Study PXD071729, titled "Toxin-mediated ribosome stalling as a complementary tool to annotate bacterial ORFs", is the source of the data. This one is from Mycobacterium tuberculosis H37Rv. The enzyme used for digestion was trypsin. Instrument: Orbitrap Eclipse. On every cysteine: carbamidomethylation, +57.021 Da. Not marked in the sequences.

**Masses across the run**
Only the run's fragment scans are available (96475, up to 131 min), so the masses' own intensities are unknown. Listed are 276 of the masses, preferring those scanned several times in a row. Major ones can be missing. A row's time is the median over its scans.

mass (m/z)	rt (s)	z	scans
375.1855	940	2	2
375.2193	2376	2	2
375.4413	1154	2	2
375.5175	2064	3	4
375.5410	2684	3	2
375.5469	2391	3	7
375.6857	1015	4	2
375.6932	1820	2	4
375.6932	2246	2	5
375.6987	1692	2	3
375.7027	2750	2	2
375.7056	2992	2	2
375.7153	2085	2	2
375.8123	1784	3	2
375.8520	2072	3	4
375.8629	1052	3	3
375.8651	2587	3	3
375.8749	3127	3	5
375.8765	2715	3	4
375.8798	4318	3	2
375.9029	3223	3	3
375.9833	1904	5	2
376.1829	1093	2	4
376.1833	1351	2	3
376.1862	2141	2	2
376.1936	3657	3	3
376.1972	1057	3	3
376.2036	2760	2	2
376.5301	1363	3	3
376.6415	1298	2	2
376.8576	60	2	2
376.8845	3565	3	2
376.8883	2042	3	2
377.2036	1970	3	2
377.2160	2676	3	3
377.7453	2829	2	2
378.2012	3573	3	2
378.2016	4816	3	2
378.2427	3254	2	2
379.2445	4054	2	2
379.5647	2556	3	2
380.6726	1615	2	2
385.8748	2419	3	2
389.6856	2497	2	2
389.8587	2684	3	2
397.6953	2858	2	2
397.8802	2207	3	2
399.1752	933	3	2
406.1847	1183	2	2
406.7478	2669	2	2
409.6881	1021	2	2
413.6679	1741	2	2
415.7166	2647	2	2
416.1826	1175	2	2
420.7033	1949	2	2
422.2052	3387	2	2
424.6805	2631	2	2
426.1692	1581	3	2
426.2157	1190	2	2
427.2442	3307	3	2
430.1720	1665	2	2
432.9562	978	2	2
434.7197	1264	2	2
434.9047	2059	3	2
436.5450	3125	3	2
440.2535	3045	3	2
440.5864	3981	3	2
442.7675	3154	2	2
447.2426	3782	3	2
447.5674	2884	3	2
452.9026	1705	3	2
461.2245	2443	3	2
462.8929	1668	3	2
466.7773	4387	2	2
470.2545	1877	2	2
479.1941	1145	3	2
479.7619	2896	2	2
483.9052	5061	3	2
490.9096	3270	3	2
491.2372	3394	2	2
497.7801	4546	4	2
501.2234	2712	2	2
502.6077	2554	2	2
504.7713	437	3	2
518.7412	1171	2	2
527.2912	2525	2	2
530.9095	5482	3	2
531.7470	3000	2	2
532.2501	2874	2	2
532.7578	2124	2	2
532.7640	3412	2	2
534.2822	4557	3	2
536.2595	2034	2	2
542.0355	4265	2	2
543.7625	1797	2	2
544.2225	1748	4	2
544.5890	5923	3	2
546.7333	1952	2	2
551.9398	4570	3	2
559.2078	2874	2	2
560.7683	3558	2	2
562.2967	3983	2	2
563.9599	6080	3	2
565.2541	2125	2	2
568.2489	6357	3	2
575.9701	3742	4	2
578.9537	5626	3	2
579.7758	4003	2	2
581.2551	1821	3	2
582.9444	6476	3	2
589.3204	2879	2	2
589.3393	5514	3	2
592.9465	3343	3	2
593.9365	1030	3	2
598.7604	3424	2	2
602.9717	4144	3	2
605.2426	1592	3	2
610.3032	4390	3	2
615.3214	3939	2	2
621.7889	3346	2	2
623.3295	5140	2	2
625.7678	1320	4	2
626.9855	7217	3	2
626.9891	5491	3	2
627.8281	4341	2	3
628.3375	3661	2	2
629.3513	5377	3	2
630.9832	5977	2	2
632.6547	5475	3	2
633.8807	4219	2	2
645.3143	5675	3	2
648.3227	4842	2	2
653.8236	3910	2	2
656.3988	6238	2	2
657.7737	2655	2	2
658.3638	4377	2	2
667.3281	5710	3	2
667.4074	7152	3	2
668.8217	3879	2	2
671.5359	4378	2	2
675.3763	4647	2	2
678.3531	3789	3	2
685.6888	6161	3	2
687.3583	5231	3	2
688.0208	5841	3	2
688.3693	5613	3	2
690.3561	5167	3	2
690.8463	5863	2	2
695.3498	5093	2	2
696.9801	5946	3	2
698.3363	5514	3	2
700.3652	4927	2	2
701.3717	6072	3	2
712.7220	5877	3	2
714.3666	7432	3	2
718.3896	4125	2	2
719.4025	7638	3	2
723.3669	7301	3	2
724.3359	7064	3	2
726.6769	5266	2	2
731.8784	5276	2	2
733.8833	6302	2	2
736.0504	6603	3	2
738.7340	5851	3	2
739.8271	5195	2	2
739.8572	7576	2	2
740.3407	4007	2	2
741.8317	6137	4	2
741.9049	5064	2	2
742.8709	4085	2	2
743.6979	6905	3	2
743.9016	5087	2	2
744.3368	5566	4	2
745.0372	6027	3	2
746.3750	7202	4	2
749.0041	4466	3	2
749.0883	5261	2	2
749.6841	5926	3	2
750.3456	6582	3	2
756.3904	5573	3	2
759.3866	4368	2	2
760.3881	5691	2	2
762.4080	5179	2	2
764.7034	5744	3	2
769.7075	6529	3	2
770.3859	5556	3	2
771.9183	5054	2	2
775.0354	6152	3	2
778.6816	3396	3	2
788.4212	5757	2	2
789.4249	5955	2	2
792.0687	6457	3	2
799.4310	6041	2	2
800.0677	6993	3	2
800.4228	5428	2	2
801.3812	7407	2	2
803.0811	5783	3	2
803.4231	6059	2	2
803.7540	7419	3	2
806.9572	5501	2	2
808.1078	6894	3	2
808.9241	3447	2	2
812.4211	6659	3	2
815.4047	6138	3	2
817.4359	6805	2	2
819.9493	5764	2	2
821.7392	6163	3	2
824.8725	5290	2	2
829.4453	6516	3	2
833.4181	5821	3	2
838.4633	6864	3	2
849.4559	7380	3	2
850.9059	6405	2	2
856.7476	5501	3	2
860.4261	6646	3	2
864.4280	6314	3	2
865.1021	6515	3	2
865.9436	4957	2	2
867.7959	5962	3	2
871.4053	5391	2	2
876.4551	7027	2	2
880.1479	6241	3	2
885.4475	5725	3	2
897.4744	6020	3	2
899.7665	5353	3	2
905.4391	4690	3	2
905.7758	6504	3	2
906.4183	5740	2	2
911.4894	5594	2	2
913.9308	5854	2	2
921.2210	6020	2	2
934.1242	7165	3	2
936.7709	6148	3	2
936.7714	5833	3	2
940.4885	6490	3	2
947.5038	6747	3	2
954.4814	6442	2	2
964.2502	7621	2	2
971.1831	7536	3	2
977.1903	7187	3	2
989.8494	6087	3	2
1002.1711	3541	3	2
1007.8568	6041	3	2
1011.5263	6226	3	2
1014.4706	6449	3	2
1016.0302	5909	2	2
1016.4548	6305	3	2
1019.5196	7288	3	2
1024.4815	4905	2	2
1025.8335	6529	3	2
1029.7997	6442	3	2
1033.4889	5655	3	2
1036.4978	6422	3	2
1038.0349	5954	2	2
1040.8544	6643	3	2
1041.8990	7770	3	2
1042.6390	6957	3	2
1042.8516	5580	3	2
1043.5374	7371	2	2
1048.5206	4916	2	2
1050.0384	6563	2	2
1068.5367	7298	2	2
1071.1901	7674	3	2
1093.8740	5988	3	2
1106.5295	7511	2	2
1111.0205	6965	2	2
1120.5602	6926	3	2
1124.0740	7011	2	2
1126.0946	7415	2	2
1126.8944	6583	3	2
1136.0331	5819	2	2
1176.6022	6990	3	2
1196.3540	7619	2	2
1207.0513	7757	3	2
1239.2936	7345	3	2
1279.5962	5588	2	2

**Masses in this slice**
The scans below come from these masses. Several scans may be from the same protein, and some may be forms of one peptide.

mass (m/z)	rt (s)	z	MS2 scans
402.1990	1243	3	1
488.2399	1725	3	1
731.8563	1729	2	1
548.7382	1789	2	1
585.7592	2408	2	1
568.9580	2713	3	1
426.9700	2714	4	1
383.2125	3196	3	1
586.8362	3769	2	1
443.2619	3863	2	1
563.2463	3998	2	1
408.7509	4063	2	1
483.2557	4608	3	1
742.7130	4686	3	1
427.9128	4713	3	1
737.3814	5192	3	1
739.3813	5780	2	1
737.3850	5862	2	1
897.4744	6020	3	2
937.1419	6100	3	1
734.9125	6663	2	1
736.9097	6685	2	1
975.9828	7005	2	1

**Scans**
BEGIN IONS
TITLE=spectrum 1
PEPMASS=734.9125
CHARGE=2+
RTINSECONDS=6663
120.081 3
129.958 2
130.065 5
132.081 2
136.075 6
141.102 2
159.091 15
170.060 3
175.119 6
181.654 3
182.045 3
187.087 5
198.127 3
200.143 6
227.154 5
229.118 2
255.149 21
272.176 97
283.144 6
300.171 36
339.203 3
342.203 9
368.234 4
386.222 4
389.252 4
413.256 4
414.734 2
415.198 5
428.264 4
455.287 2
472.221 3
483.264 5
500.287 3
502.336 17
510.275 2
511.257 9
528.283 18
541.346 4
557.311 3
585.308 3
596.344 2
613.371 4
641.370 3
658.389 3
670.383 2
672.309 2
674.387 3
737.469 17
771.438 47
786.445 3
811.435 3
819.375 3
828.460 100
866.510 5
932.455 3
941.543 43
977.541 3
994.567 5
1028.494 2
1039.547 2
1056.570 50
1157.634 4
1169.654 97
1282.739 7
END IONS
Possible sequences:
#1 WILDLGPGDILTR (0.99)
From: Probable fatty acid synthase Fas (Fatty acid synthetase) (fas, P95029)
Fragment matches:
| m/z | ion |
|---|---|
| 175.119 | y1 |
| 389.252 | y3 |
| 502.336 | y4 |
| 674.387 | y6 |
| 771.438 | y7 |
| 386.222 | y7^2 |
| 828.460 | y8 |
| 414.734 | y8^2 |
| 941.543 | y9 |
| 1056.570 | y10 |
| 1169.654 | y11 |
| 1282.739 | y12 |
| 300.171 | b2 |
| 413.256 | b3 |
| 528.283 | b4 |
| 641.370 | b5 |
| 811.435 | y8-NH3 |
| 1039.547 | y10-NH3 |
| 510.275 | b4-H2O |
| 272.176 | a2 |
| 500.287 | a4 |
| 613.371 | a5 |
| 229.118 | internal LD |
| 342.203 | internal ILD |
| 455.287 | internal ILDL |
| 159.091 | immonium W |

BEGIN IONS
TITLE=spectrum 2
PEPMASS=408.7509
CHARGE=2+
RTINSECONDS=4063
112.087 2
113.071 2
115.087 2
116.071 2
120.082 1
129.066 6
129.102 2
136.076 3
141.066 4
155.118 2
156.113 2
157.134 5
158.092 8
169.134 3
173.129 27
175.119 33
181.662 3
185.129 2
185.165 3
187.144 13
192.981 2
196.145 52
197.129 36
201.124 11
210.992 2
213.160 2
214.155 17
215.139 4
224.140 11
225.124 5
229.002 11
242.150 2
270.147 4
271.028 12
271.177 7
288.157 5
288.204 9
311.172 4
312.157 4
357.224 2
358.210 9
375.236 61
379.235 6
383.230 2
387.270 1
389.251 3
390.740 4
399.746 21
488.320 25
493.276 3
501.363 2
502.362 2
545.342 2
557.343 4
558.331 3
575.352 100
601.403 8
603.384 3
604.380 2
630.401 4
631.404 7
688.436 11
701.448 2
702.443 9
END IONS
Possible sequences:
#1 QLSLSLR (0.99)
From: Probable oxidoreductase (Rv0077c, O53622)
Fragment matches:
| m/z | ion |
|---|---|
| 175.119 | y1 |
| 288.204 | y2 |
| 375.236 | y3 |
| 488.320 | y4 |
| 575.352 | y5 |
| 688.436 | y6 |
| 242.150 | b2 |
| 158.092 | y1-NH3 |
| 271.177 | y2-NH3 |
| 357.224 | y3-H2O |
| 358.210 | y3-NH3 |
| 557.343 | y5-H2O |
| 558.331 | y5-NH3 |
| 224.140 | b2-H2O |
| 225.124 | b2-NH3 |
| 311.172 | b3-H2O |
| 312.157 | b3-NH3 |
| 214.155 | a2 |
| 399.746 | precursor-H2O^2 |
| 173.129 | internal LS-CO |
| 201.124 | internal LS |
| 270.147 | internal SLS-H2O |
| 288.157 | internal SLS |
| 112.087 | immonium R-NH3 |

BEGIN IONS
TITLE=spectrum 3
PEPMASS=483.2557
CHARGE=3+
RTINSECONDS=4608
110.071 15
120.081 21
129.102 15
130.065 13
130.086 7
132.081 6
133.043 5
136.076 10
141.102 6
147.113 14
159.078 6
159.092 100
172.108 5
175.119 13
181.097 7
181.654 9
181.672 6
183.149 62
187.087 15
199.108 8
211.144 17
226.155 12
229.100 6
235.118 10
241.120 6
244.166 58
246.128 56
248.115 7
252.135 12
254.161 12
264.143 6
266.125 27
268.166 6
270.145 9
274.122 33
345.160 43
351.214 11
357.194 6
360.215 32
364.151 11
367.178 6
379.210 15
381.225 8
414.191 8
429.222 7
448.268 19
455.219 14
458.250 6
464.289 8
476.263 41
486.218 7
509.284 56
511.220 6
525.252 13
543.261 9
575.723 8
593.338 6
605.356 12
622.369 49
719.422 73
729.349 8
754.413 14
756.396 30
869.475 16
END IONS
Possible sequences:
#1 CIAPTWPLGAHPK (0.99)
From: Probable oxidoreductase (Rv0077c, O53622)
Fragment matches:
| m/z | ion |
|---|---|
| 147.113 | y1 |
| 244.166 | y2 |
| 381.225 | y3 |
| 509.284 | y5 |
| 622.369 | y6 |
| 719.422 | y7 |
| 360.215 | y7^2 |
| 274.122 | b2 |
| 345.160 | b3 |
| 543.261 | b5 |
| 129.102 | y1-H2O |
| 130.086 | y1-NH3 |
| 226.155 | y2-H2O |
| 525.252 | b5-H2O |
| 133.043 | a1 |
| 246.128 | a2 |
| 181.097 | internal PT-H2O |
| 183.149 | internal PL-CO |
| 199.108 | internal PT |
| 211.144 | internal PL |
| 235.118 | internal HP |
| 252.135 | internal APT-H2O |
| 266.125 | internal GAH |
| 268.166 | internal PLG |
| 270.145 | internal APT |
| 379.210 | internal LGAH |
| 476.263 | internal PLGAH |
| 110.071 | immonium H |
| 159.092 | immonium W |

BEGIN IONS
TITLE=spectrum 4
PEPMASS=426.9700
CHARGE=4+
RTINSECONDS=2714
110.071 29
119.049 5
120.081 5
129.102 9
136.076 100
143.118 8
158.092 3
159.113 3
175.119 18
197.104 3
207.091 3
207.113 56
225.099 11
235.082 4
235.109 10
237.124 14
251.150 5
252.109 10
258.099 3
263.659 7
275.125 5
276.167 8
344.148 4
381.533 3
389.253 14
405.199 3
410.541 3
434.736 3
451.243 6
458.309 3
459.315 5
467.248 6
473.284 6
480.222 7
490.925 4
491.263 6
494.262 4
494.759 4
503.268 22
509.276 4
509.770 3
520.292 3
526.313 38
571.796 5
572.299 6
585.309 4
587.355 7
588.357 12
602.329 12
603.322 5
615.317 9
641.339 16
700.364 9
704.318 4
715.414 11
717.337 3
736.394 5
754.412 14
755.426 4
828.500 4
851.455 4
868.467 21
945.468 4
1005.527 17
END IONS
Possible sequences:
#1 AYAGLSHHNIDHLTR (0.99)
From: Probable oxidoreductase (Rv0077c, O53622)
Fragment matches:
| m/z | ion |
|---|---|
| 175.119 | y1 |
| 276.167 | y2 |
| 389.253 | y3 |
| 526.313 | y4 |
| 263.659 | y4^2 |
| 641.339 | y5 |
| 868.467 | y7 |
| 434.736 | y7^2 |
| 1005.527 | y8 |
| 503.268 | y8^2 |
| 571.796 | y9^2 |
| 381.533 | y9^3 |
| 615.317 | y10^2 |
| 410.541 | y10^3 |
| 700.364 | y12^2 |
| 467.248 | y12^3 |
| 490.925 | y13^3 |
| 235.109 | b2 |
| 158.092 | y1-NH3 |
| 494.262 | y8-H2O^2 |
| 494.759 | y8-NH3^2 |
| 207.113 | a2 |
| 197.104 | internal SH-CO |
| 225.099 | internal SH |
| 251.150 | internal HL |
| 252.109 | internal HN |
| 275.125 | internal HH |
| 480.222 | internal HNID |
| 110.071 | immonium H |
| 136.076 | immonium Y |
| 491.263 | y13^3+i |
| 572.299 | y9^2+i |
Further peaks fit a co-eluting peptide: AKNHLLEANLR (3+, m/z 426.91): b4 451.243, y4 473.284, y5 602.329, y6 715.414, y7 828.500

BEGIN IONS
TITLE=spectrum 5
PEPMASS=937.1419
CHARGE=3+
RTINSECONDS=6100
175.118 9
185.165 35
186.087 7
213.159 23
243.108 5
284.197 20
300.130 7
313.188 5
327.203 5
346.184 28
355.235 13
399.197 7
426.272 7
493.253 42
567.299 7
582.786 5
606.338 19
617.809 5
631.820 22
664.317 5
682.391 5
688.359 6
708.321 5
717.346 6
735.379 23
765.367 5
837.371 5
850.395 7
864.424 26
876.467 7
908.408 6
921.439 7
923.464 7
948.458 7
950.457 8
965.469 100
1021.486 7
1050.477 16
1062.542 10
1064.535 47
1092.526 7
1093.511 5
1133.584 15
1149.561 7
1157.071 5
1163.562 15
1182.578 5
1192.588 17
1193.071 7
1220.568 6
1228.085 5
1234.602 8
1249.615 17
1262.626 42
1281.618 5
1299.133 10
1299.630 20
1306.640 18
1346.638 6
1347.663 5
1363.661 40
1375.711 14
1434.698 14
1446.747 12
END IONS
Possible sequences:
#1 IVAAAANAGHWAELAGGGQVTEEIFGNR (0.99)
From: Probable fatty acid synthase Fas (Fatty acid synthetase) (fas, P95029)
Fragment matches:
| m/z | ion |
|---|---|
| 175.118 | y1 |
| 346.184 | y3 |
| 493.253 | y4 |
| 606.338 | y5 |
| 735.379 | y6 |
| 864.424 | y7 |
| 965.469 | y8 |
| 1064.535 | y9 |
| 1192.588 | y10 |
| 1249.615 | y11 |
| 1306.640 | y12 |
| 1363.661 | y13 |
| 1434.698 | y14 |
| 1228.085 | y24^2 |
| 1299.133 | y26^2 |
| 213.159 | b2 |
| 284.197 | b3 |
| 355.235 | b4 |
| 426.272 | b5 |
| 682.391 | b8 |
| 876.467 | b10 |
| 1062.542 | b11 |
| 1133.584 | b12 |
| 567.299 | b12^2 |
| 1262.626 | b13 |
| 631.820 | b13^2 |
| 1375.711 | b14 |
| 688.359 | b14^2 |
| 1446.747 | b15 |
| 1346.638 | y13-NH3 |
| 185.165 | a2 |
| 186.087 | internal AN |
| 243.108 | internal NAG |
| 300.130 | internal GGGQ |
| 313.188 | internal VAAA |
| 1299.630 | y26^2+i |

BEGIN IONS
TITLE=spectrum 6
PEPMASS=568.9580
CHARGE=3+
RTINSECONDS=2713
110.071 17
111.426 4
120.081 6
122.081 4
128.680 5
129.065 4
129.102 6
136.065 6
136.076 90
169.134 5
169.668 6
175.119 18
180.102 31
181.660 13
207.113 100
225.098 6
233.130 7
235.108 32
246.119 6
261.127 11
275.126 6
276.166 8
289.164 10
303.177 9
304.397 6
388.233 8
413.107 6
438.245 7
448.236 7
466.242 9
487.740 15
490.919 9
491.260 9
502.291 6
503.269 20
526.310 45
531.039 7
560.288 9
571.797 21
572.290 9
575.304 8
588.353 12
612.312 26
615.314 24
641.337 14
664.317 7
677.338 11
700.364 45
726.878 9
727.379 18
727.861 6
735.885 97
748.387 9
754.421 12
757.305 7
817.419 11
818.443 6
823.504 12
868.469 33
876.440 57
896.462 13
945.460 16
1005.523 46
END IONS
Same neutral mass as scan 4, in a different charge state and at about the same time. Shared peaks include scan 4's y4, y5, y7, y8, y8^2, y9^2, y10^2 and y12^2.
Possible sequences:
#1 AYAGLSHHNIDHLTR (0.99)
From: Probable oxidoreductase (Rv0077c, O53622)
Fragment matches:
| m/z | ion |
|---|---|
| 175.119 | y1 |
| 276.166 | y2 |
| 526.310 | y4 |
| 641.337 | y5 |
| 754.421 | y6 |
| 868.469 | y7 |
| 1005.523 | y8 |
| 503.269 | y8^2 |
| 571.797 | y9^2 |
| 615.314 | y10^2 |
| 700.364 | y12^2 |
| 735.885 | y13^2 |
| 817.419 | y14^2 |
| 235.108 | b2 |
| 726.878 | y13-H2O^2 |
| 727.379 | y13-NH3^2 |
| 207.113 | a2 |
| 129.065 | internal AG |
| 225.098 | internal SH |
| 275.126 | internal HH |
| 110.071 | immonium H |
| 136.076 | immonium Y |

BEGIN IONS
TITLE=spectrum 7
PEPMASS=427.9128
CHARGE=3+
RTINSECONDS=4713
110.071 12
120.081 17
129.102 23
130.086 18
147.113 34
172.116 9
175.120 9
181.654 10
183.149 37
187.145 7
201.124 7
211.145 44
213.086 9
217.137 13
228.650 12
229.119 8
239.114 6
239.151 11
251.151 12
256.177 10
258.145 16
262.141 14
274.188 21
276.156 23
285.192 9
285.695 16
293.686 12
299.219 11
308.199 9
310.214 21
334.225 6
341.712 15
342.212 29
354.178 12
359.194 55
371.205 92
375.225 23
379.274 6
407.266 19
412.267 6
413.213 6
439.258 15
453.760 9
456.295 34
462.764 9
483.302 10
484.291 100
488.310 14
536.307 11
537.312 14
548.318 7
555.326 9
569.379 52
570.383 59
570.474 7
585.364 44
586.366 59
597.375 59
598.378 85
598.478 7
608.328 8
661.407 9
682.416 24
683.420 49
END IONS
Possible sequences: unknown
Seems to contain ions of: VRDLLPPIVEK (3+, m/z 426.93): y1 147.113, b2 256.177, y2 276.156, b3 371.205, y3 375.225, b4 484.291, y4 488.310, y5 585.364, b5 597.375, y6 682.416

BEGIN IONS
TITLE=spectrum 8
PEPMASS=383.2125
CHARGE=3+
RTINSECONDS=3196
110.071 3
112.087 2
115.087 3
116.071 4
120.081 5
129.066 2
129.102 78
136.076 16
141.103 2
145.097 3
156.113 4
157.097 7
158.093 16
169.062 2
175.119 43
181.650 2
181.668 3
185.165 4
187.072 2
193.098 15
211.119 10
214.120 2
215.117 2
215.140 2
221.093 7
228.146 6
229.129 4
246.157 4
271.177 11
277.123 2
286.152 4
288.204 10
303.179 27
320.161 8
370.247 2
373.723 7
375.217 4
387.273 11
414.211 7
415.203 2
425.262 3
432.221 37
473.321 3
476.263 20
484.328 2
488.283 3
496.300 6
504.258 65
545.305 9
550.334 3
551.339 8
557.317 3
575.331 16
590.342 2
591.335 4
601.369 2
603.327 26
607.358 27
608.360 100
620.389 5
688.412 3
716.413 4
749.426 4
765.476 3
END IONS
Possible sequences:
#1 ARFEVIEGAR (0.99)
From: Probable oxidoreductase (Rv0077c, O53622)
Fragment matches:
| m/z | ion |
|---|---|
| 175.119 | y1 |
| 246.157 | y2 |
| 303.179 | y3 |
| 432.221 | y4 |
| 545.305 | y5 |
| 228.146 | b2 |
| 375.217 | b3 |
| 504.258 | b4 |
| 603.327 | b5 |
| 716.413 | b6 |
| 158.093 | y1-NH3 |
| 229.129 | y2-NH3 |
| 286.152 | y3-NH3 |
| 414.211 | y4-H2O |
| 211.119 | b2-NH3 |
| 476.263 | a4 |
| 575.331 | a5 |
| 688.412 | a6 |
| 112.087 | immonium R-NH3 |
| 120.081 | immonium F |
Further peaks fit a co-eluting peptide: GVGYVLR (2+, m/z 382.23): b2 157.097, b3 214.120, y2 288.204, y3 387.273, y4 550.334, y5 607.358

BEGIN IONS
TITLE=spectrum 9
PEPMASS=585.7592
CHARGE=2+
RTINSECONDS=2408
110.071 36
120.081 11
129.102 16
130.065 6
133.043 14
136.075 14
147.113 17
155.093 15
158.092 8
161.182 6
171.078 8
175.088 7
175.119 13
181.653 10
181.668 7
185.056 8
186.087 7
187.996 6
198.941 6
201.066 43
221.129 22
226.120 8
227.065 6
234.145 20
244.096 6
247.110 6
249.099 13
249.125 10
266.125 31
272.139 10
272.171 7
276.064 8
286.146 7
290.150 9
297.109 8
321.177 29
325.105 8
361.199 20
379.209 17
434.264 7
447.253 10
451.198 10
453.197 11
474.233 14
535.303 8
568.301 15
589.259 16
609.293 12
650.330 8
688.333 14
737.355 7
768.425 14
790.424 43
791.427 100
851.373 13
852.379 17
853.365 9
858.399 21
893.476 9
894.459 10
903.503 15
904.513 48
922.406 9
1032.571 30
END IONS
Possible sequences:
#1 TFSM[Oxidation]VDSPDR (0.90)
From: Probable oxidoreductase (Rv0077c, O53622)
Fragment matches:
| m/z | ion |
|---|---|
| 175.119 | y1 |
| 290.150 | y2 |
| 474.233 | y4 |
| 589.259 | y5 |
| 688.333 | y6 |
| 922.406 | y8 |
| 249.125 | b2 |
| 158.092 | y1-NH3 |
| 272.139 | y2-H2O |
| 858.399 | y8-CH4SO |
| 453.197 | y8-NH3^2 |
| 221.129 | a2 |
| 120.081 | immonium F |

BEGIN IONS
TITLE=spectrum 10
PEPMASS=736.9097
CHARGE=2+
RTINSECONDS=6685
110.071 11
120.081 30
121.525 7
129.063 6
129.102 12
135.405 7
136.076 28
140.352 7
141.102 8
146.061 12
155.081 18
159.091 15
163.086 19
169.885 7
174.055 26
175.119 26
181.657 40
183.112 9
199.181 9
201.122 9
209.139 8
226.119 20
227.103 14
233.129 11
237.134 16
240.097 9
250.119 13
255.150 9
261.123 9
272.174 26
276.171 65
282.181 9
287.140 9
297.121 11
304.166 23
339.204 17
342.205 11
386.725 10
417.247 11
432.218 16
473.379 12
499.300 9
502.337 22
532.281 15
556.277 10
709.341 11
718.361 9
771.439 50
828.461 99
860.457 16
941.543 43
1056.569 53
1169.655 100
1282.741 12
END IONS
Against scan 1, the neutral mass is about 3.99 Da heavier. Shared peaks include scan 1's y1, y4, y7, y8, y9, y10, y11 and y12. Moved by the same mass: that scan's b2 to 304.166, b3 to 417.247, b4 to 532.281.
Possible sequences:
#1 W[Trp->Kynurenin]ILDLGPGDILTR (0.90)
From: Probable fatty acid synthase Fas (Fatty acid synthetase) (fas, P95029)
Fragment matches:
| m/z | ion |
|---|---|
| 175.119 | y1 |
| 276.171 | y2 |
| 502.337 | y4 |
| 771.439 | y7 |
| 828.461 | y8 |
| 941.543 | y9 |
| 1056.569 | y10 |
| 1169.655 | y11 |
| 1282.741 | y12 |
| 304.166 | b2 |
| 417.247 | b3 |
| 532.281 | b4 |
| 163.086 | a1 |
| 155.081 | internal GP |
| 342.205 | internal ILD |
| 159.091 | immonium W |

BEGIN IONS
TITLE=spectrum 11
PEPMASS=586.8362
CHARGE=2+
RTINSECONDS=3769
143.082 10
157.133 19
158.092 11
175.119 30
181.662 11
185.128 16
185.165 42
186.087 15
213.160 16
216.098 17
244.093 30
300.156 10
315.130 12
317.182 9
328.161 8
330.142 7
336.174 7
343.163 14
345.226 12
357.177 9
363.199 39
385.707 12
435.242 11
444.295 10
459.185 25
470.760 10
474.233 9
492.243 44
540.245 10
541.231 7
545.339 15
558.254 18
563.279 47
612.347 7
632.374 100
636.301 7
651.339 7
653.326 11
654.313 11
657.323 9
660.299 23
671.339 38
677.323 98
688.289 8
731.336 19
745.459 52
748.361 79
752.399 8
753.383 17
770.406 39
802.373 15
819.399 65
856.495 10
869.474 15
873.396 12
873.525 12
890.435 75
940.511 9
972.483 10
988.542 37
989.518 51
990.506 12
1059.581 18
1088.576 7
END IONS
Possible sequences:
#1 LADQLSTVAVR (0.99)
From: Probable oxidoreductase (Rv0077c, O53622)
Fragment matches:
| m/z | ion |
|---|---|
| 175.119 | y1 |
| 345.226 | y3 |
| 444.295 | y4 |
| 545.339 | y5 |
| 632.374 | y6 |
| 745.459 | y7 |
| 873.525 | y8 |
| 988.542 | y9 |
| 1059.581 | y10 |
| 185.128 | b2 |
| 300.156 | b3 |
| 158.092 | y1-NH3 |
| 856.495 | y8-NH3 |
| 157.133 | a2 |
| 315.130 | internal ADQ |
| 357.177 | internal DQL |
Further peaks fit a co-eluting peptide: LVSQNEVVAAANAESTR (3+, m/z 586.97): b2 213.160, y3 363.199, y4 492.243, y5 563.279, b6 671.339, y6 677.323, y7 748.361, b7 770.406, y8 819.399, b8 869.474, y9 890.435, b9 940.511, y11 1088.576

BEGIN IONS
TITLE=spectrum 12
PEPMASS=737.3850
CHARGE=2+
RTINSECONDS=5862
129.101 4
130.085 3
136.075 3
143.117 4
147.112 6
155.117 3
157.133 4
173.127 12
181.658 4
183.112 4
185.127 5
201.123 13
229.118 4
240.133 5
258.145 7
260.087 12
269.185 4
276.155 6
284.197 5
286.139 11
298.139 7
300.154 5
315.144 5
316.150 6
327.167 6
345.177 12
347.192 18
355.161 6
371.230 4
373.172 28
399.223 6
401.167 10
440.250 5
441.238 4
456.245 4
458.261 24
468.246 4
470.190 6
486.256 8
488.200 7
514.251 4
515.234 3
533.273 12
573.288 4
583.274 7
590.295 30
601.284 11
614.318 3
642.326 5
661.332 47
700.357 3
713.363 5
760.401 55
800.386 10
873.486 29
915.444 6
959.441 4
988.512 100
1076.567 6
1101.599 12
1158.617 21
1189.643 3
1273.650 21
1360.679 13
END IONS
Possible sequences:
#1 LSDGIDIVAGWAEK (0.99)
From: Probable fatty acid synthase Fas (Fatty acid synthetase) (fas, P95029)
Fragment matches:
| m/z | ion |
|---|---|
| 147.112 | y1 |
| 276.155 | y2 |
| 347.192 | y3 |
| 533.273 | y4 |
| 590.295 | y5 |
| 661.332 | y6 |
| 760.401 | y7 |
| 873.486 | y8 |
| 988.512 | y9 |
| 1101.599 | y10 |
| 1158.617 | y11 |
| 1273.650 | y12 |
| 1360.679 | y13 |
| 201.123 | b2 |
| 316.150 | b3 |
| 373.172 | b4 |
| 486.256 | b5 |
| 601.284 | b6 |
| 129.101 | y1-H2O |
| 130.085 | y1-NH3 |
| 258.145 | y2-H2O |
| 183.112 | b2-H2O |
| 298.139 | b3-H2O |
| 355.161 | b4-H2O |
| 468.246 | b5-H2O |
| 583.274 | b6-H2O |
| 173.127 | a2 |
| 345.177 | a4 |
| 458.261 | a5 |
| 573.288 | a6 |
| 229.118 | internal ID |
| 260.087 | internal SDG |
| 284.197 | internal IVA |
| 286.139 | internal DGI |
| 315.144 | internal AGW |
| 399.223 | internal GIDI |
| 401.167 | internal DGID |

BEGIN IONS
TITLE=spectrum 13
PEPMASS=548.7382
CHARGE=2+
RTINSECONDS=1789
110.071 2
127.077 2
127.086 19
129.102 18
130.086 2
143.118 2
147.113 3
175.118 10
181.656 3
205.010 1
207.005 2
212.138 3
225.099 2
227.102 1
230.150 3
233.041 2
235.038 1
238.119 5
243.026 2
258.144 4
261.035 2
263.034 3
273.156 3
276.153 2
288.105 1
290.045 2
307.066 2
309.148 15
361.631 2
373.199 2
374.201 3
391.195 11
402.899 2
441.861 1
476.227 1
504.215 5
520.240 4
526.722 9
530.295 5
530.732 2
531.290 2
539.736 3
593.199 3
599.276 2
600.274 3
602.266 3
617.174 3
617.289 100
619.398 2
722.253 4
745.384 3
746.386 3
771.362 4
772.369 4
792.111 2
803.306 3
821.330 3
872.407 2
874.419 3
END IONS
Possible sequences: no confident match

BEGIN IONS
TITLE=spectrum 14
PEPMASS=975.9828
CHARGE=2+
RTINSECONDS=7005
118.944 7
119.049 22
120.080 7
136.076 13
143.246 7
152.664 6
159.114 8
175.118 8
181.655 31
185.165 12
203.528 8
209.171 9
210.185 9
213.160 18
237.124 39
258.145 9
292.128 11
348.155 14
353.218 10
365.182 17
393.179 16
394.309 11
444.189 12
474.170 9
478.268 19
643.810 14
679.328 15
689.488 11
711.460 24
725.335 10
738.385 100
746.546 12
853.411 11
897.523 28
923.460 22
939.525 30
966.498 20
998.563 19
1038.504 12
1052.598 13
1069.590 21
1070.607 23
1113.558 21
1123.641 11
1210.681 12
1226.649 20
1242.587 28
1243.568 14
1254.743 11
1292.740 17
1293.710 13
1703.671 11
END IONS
Possible sequences:
#1 TYQFNALFLDPYLW[Dioxidation]K (0.90)
From: Probable fatty acid synthase Fas (Fatty acid synthetase) (fas, P95029)
Fragment matches:
| m/z | ion |
|---|---|
| 365.182 | y2 |
| 478.268 | y3 |
| 738.385 | y5 |
| 853.411 | y6 |
| 966.498 | y7 |
| 1113.558 | y8 |
| 1226.649 | y9 |
| 393.179 | b3 |
| 725.335 | b6 |
| 348.155 | y2-NH3 |
| 237.124 | a2 |
| 120.080 | immonium F |
| 136.076 | immonium Y |

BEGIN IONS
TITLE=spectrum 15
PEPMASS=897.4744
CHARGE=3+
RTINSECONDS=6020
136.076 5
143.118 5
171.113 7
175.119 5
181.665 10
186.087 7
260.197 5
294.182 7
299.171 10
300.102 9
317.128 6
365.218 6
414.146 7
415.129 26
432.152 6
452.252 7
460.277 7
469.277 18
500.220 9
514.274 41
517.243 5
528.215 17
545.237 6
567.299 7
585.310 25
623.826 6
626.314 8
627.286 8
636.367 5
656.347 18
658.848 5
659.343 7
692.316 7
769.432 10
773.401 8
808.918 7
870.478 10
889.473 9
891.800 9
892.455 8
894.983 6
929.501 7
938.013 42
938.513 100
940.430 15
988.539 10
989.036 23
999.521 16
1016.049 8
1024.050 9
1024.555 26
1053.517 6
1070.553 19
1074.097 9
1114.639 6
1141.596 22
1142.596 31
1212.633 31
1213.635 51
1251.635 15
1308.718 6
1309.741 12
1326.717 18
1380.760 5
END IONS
Possible sequences:
#1 QGMDLVATPPVAMAGHSQGVLAVEALK (0.90)
From: Probable fatty acid synthase Fas (Fatty acid synthetase) (fas, P95029)
Fragment matches:
| m/z | ion |
|---|---|
| 260.197 | y2 |
| 460.277 | y4 |
| 1114.639 | y11 |
| 1308.718 | y13 |
| 889.473 | y18^2 |
| 938.013 | y19^2 |
| 988.539 | y20^2 |
| 1024.050 | y21^2 |
| 186.087 | b2 |
| 317.128 | b3 |
| 432.152 | b4 |
| 545.237 | b5 |
| 929.501 | y19-NH3^2 |
| 300.102 | b3-NH3 |
| 414.146 | b4-H2O |
| 415.129 | b4-NH3 |
| 528.215 | b5-NH3 |
| 627.286 | b6-NH3 |
| 517.243 | a5 |
| 891.800 | precursor-NH3^3 |
| 294.182 | internal PPV |
| 365.218 | internal PPVA |
| 567.299 | internal PPVAMA |
| 989.036 | y20^2+i |
Further peaks fit a co-eluting peptide: AVLNAIAAAETLAAPGANR (2+, m/z 897.50): b2 171.113, y1 175.119, b5 469.277, y5 514.274, y6 585.310, y7 656.347, y8 769.432, y9 870.478, y10 999.521, y11 1070.553, y12 1141.596, y13 1212.633

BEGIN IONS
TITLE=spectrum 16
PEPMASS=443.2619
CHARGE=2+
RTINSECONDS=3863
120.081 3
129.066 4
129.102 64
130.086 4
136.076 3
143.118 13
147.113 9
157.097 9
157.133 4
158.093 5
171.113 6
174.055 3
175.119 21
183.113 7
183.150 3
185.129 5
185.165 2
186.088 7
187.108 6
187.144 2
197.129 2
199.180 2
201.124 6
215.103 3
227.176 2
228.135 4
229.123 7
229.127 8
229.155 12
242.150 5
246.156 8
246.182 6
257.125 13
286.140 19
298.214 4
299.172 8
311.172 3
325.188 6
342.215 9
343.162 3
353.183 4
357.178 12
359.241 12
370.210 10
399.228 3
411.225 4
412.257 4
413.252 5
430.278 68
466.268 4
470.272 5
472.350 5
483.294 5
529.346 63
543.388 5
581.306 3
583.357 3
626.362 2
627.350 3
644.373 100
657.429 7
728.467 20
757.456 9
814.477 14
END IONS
Possible sequences:
#1 AGLDVALAR (0.99)
From: Probable fatty acid synthase Fas (Fatty acid synthetase) (fas, P95029)
Fragment matches:
| m/z | ion |
|---|---|
| 175.119 | y1 |
| 246.156 | y2 |
| 359.241 | y3 |
| 430.278 | y4 |
| 529.346 | y5 |
| 644.373 | y6 |
| 757.456 | y7 |
| 814.477 | y8 |
| 129.066 | b2 |
| 242.150 | b3 |
| 357.178 | b4 |
| 158.093 | y1-NH3 |
| 229.127 | y2-NH3 |
| 342.215 | y3-NH3 |
| 413.252 | y4-NH3 |
| 626.362 | y6-H2O |
| 627.350 | y6-NH3 |
| 399.228 | y8-NH3^2 |
| 143.118 | internal GL-CO |
| 157.133 | internal AL-CO |
| 171.113 | internal GL |
| 185.129 | internal AL |
| 187.108 | internal DV-CO |
| 215.103 | internal DV |
| 286.140 | internal GLD |
Further peaks fit a co-eluting peptide: GVANALLVK (2+, m/z 442.78): y1 147.113, b2 157.097, b3 228.135, y2 246.182, y4 472.350, y5 543.388, y6 657.429, y7 728.467

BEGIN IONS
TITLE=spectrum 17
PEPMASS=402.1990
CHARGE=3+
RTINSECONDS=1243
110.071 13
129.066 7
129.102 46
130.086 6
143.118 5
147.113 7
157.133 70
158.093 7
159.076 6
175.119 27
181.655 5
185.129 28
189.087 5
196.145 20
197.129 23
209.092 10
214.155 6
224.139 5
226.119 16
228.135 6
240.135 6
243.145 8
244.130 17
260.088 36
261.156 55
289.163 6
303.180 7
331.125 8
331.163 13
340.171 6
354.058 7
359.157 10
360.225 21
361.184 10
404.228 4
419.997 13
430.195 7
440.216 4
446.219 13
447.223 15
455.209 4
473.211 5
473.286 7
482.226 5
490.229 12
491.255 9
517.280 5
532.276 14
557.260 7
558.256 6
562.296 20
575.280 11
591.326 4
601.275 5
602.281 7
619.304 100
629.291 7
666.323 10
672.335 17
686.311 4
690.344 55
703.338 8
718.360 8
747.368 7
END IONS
Possible sequences:
#1 QISEKEEADR (0.90)
From: Probable fatty acid synthase Fas (Fatty acid synthetase) (fas, P95029)
Fragment matches:
| m/z | ion |
|---|---|
| 175.119 | y1 |
| 361.184 | y3 |
| 490.229 | y4 |
| 747.368 | y6 |
| 482.226 | y8^2 |
| 158.093 | y1-NH3 |
| 430.195 | y7-NH3^2 |
| 224.139 | b2-H2O |
| 440.216 | b4-H2O |
| 214.155 | a2 |
Further peaks fit a co-eluting peptide: LASGDVNK (2+, m/z 402.22): y1 147.113, b2 185.129, y2 261.156, y3 360.225, y5 532.276, y6 619.304, y7 690.344

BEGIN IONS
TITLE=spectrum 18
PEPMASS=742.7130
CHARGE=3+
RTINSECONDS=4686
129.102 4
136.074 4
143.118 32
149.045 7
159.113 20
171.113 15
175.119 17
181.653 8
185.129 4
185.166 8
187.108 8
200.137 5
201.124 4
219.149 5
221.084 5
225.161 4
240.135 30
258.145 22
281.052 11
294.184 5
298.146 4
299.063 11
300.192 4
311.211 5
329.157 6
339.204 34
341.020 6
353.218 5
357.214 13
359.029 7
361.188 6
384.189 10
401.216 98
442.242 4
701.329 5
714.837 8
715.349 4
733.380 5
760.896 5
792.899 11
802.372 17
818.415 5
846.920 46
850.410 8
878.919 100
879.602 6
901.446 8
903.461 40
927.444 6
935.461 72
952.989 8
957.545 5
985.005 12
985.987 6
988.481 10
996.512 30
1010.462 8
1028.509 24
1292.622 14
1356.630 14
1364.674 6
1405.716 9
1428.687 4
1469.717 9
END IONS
Possible sequences:
#1 GISVLGDRPPM[Oxidation]VSVTNADPER (0.99)
From: Probable fatty acid synthase Fas (Fatty acid synthetase) (fas, P95029)
Fragment matches:
| m/z | ion |
|---|---|
| 175.119 | y1 |
| 401.216 | y3 |
| 701.329 | y6 |
| 802.372 | y7 |
| 901.446 | y8 |
| 988.481 | y9 |
| 1428.687 | y13 |
| 714.837 | y13^2 |
| 792.899 | y14^2 |
| 850.410 | y15^2 |
| 878.919 | y16^2 |
| 935.461 | y17^2 |
| 985.005 | y18^2 |
| 1028.509 | y19^2 |
| 171.113 | b2 |
| 258.145 | b3 |
| 357.214 | b4 |
| 384.189 | y3-NH3 |
| 760.896 | y14-CH4SO^2 |
| 818.415 | y15-CH4SO^2 |
| 846.920 | y16-CH4SO^2 |
| 903.461 | y17-CH4SO^2 |
| 996.512 | y19-CH4SO^2 |
| 240.135 | b3-H2O |
| 339.204 | b4-H2O |
| 952.989 | b19-H2O^2 |
| 143.118 | a2 |
| 159.113 | internal SV-CO |
| 187.108 | internal SV |
| 201.124 | internal IS |
| 300.192 | internal ISV |
| 329.157 | internal GDR |
| 442.242 | internal LGDR |

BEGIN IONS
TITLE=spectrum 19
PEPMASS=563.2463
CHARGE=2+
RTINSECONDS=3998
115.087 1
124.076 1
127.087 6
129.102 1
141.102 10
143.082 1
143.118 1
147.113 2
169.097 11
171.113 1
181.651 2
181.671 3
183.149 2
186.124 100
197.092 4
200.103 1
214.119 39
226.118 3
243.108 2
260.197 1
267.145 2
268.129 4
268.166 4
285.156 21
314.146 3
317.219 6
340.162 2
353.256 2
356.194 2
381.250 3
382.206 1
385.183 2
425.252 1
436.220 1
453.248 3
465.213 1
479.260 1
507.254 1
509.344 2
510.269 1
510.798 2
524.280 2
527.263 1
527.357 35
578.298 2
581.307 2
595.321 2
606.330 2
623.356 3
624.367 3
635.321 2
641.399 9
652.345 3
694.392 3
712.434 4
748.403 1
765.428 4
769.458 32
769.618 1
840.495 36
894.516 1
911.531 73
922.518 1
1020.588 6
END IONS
Possible sequences: not identified

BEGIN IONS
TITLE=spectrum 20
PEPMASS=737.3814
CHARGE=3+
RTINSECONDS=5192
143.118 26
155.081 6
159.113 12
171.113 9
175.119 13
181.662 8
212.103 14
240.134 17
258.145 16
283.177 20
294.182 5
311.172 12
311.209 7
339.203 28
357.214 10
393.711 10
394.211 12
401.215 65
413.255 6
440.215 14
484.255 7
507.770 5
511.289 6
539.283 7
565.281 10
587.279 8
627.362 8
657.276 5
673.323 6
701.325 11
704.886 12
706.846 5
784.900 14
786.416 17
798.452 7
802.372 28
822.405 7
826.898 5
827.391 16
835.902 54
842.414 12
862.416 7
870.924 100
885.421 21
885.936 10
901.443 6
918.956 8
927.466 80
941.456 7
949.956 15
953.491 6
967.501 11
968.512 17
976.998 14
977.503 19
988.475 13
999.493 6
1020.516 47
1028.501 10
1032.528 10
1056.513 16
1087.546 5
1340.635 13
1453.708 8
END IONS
Against scan 18, the neutral mass is about 15.99 Da lighter. The peaks in common include that scan's b3, b4, y1, y3, y6, y7, y8 and y9. Shifted by that mass, divided by the ion's charge: scan 18's y13^2 to 706.846, y14^2 to 784.900, y15^2 to 842.414, y16^2 to 870.924, y17^2 to 927.466.
Possible sequences:
#1 GISVLGDRPPMVSVTNADPER (0.99)
From: Probable fatty acid synthase Fas (Fatty acid synthetase) (fas, P95029)
Fragment matches:
| m/z | ion |
|---|---|
| 175.119 | y1 |
| 401.215 | y3 |
| 587.279 | y5 |
| 701.325 | y6 |
| 802.372 | y7 |
| 901.443 | y8 |
| 988.475 | y9 |
| 1087.546 | y10 |
| 706.846 | y13^2 |
| 784.900 | y14^2 |
| 842.414 | y15^2 |
| 870.924 | y16^2 |
| 927.466 | y17^2 |
| 976.998 | y18^2 |
| 1020.516 | y19^2 |
| 171.113 | b2 |
| 258.145 | b3 |
| 357.214 | b4 |
| 798.452 | b8 |
| 704.886 | b14^2 |
| 862.416 | y16-NH3^2 |
| 918.956 | y17-NH3^2 |
| 240.134 | b3-H2O |
| 339.203 | b4-H2O |
| 143.118 | a2 |
| 977.503 | y18^2+i |

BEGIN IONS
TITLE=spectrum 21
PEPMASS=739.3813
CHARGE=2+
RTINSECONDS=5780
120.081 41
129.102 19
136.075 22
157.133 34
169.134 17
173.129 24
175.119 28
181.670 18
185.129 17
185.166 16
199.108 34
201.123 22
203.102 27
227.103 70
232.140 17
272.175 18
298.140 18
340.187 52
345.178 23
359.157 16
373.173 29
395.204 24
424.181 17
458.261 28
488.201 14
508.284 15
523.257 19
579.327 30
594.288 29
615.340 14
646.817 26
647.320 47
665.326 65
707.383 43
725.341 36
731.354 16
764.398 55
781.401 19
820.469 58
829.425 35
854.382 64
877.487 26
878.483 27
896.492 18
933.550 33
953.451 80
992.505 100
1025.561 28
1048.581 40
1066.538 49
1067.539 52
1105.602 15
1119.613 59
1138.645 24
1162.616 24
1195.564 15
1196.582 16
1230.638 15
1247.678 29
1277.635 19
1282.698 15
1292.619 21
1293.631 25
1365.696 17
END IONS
Relative to scan 12, the neutral mass is about 3.99 Da heavier. Recurring here: that scan's b2 and b4. Shifted by that mass: scan 12's y5 to 594.288, y6 to 665.326, y7 to 764.398, y8 to 877.487, y9 to 992.505.
Possible sequences:
#1 LSDGIDIVAGW[Trp->Kynurenin]AEK (0.85)
#2 other (0.15)
From: Probable fatty acid synthase Fas (Fatty acid synthetase) (fas, P95029)
Fragment matches:
| m/z | ion |
|---|---|
| 594.288 | y5 |
| 665.326 | y6 |
| 764.398 | y7 |
| 877.487 | y8 |
| 992.505 | y9 |
| 1105.602 | y10 |
| 1162.616 | y11 |
| 1277.635 | y12 |
| 201.123 | b2 |
| 373.173 | b4 |
| 129.102 | y1-H2O |
| 647.320 | y6-H2O |
| 298.140 | b3-H2O |
| 173.129 | a2 |
| 345.178 | a4 |
| 878.483 | y8+i |
Further peaks fit a co-eluting peptide: TEQADLLQALYGR (2+, m/z 739.39): y1 175.119, y2 232.140, b3 359.157, y3 395.204, y5 579.327, y6 707.383, y7 820.469, y8 933.550, y9 1048.581, y10 1119.613, y11 1247.678

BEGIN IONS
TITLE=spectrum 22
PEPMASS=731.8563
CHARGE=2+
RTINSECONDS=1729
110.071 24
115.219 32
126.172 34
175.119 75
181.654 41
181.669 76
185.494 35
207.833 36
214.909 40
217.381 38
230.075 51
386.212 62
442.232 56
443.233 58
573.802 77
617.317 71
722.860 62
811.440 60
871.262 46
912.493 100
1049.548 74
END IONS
Possible sequences:
#1 GGDSPHTTHALVDR (0.90)
From: Probable fatty acid synthase Fas (Fatty acid synthetase) (fas, P95029)
Fragment matches:
| m/z | ion |
|---|---|
| 175.119 | y1 |
| 811.440 | y7 |
| 912.493 | y8 |
| 1049.548 | y9 |
| 573.802 | y10^2 |
| 617.317 | y11^2 |
| 230.075 | b3 |
| 110.071 | immonium H |

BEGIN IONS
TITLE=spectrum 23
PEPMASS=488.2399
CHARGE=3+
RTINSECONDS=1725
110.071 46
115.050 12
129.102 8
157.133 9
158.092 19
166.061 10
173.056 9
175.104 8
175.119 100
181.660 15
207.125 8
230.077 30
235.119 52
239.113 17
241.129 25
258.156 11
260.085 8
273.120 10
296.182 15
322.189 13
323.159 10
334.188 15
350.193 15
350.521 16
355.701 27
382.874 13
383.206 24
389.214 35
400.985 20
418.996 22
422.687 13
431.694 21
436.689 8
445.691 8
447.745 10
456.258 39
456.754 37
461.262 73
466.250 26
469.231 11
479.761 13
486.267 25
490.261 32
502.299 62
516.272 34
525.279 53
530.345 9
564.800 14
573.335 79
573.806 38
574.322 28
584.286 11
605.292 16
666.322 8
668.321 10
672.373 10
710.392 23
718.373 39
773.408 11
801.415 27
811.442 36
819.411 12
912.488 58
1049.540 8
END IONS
The same neutral mass as scan 22, at another charge and at about the same time. The peaks in common include that scan's b3, y1, y7, y8, y9 and y10^2.
Possible sequences:
#1 GGDSPHTTHALVDR (0.99)
From: Probable fatty acid synthase Fas (Fatty acid synthetase) (fas, P95029)
Fragment matches:
| m/z | ion |
|---|---|
| 175.119 | y1 |
| 389.214 | y3 |
| 502.299 | y4 |
| 573.335 | y5 |
| 710.392 | y6 |
| 355.701 | y6^2 |
| 811.442 | y7 |
| 912.488 | y8 |
| 1049.540 | y9 |
| 525.279 | y9^2 |
| 573.806 | y10^2 |
| 469.231 | y13^3 |
| 115.050 | b2 |
| 230.077 | b3 |
| 445.691 | b9^2 |
| 158.092 | y1-NH3 |
| 273.120 | y2-NH3 |
| 447.745 | y8-H2O^2 |
| 516.272 | y9-H2O^2 |
| 564.800 | y10-H2O^2 |
| 666.322 | y12-NH3^2 |
| 436.689 | b9-H2O^2 |
| 173.056 | internal GD |
| 207.125 | internal PH-CO |
| 235.119 | internal PH |
| 239.113 | internal HT |
| 260.085 | internal GDS |
| 322.189 | internal HAL |
| 110.071 | immonium H |

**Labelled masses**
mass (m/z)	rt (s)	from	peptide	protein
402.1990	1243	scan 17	QISEKEEADR	fas
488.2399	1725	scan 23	GGDSPHTTHALVDR	fas
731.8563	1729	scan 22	GGDSPHTTHALVDR	fas
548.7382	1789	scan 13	unlabelled	-
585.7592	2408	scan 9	TFSM[Oxidation]VDSPDR	Probable oxidoreductase (O53622)
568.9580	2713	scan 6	AYAGLSHHNIDHLTR	Probable oxidoreductase (O53622)
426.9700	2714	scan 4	AYAGLSHHNIDHLTR	Probable oxidoreductase (O53622)
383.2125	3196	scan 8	ARFEVIEGAR	Probable oxidoreductase (O53622)
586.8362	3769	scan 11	LADQLSTVAVR	Probable oxidoreductase (O53622)
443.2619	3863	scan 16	AGLDVALAR	fas
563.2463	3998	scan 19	unlabelled	-
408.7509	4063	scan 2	QLSLSLR	Probable oxidoreductase (O53622)
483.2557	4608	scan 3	CIAPTWPLGAHPK	Probable oxidoreductase (O53622)
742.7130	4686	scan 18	GISVLGDRPPM[Oxidation]VSVTNADPER	fas
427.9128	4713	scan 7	unlabelled	-
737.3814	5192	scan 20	GISVLGDRPPMVSVTNADPER	fas
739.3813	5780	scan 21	LSDGIDIVAGW[Trp->Kynurenin]AEK	fas
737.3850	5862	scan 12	LSDGIDIVAGWAEK	fas
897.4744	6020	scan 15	QGMDLVATPPVAMAGHSQGVLAVEALK	fas
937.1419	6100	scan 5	IVAAAANAGHWAELAGGGQVTEEIFGNR	fas
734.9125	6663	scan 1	WILDLGPGDILTR	fas
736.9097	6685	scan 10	W[Trp->Kynurenin]ILDLGPGDILTR	fas
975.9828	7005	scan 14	TYQFNALFLDPYLW[Dioxidation]K	fas

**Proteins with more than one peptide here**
- Scans 1, 5, 10, 12, 14, 15, 16, 17, 18, 20, 21, 22 and 23: 9 peptides of Probable fatty acid synthase Fas (Fatty acid synthetase) (fas, P95029). These scans cover residues 14-27, 133-159, 187-207, 254-263, 291-313, 340-352, 434-461 and 474-488 of its 3069 residues.
- Scans 2, 3, 4, 6, 8, 9 and 11: 6 peptides of Probable oxidoreductase (Rv0077c, O53622). These scans cover residues 51-63, 163-177, 195-201 and 245-275 of its 276 residues.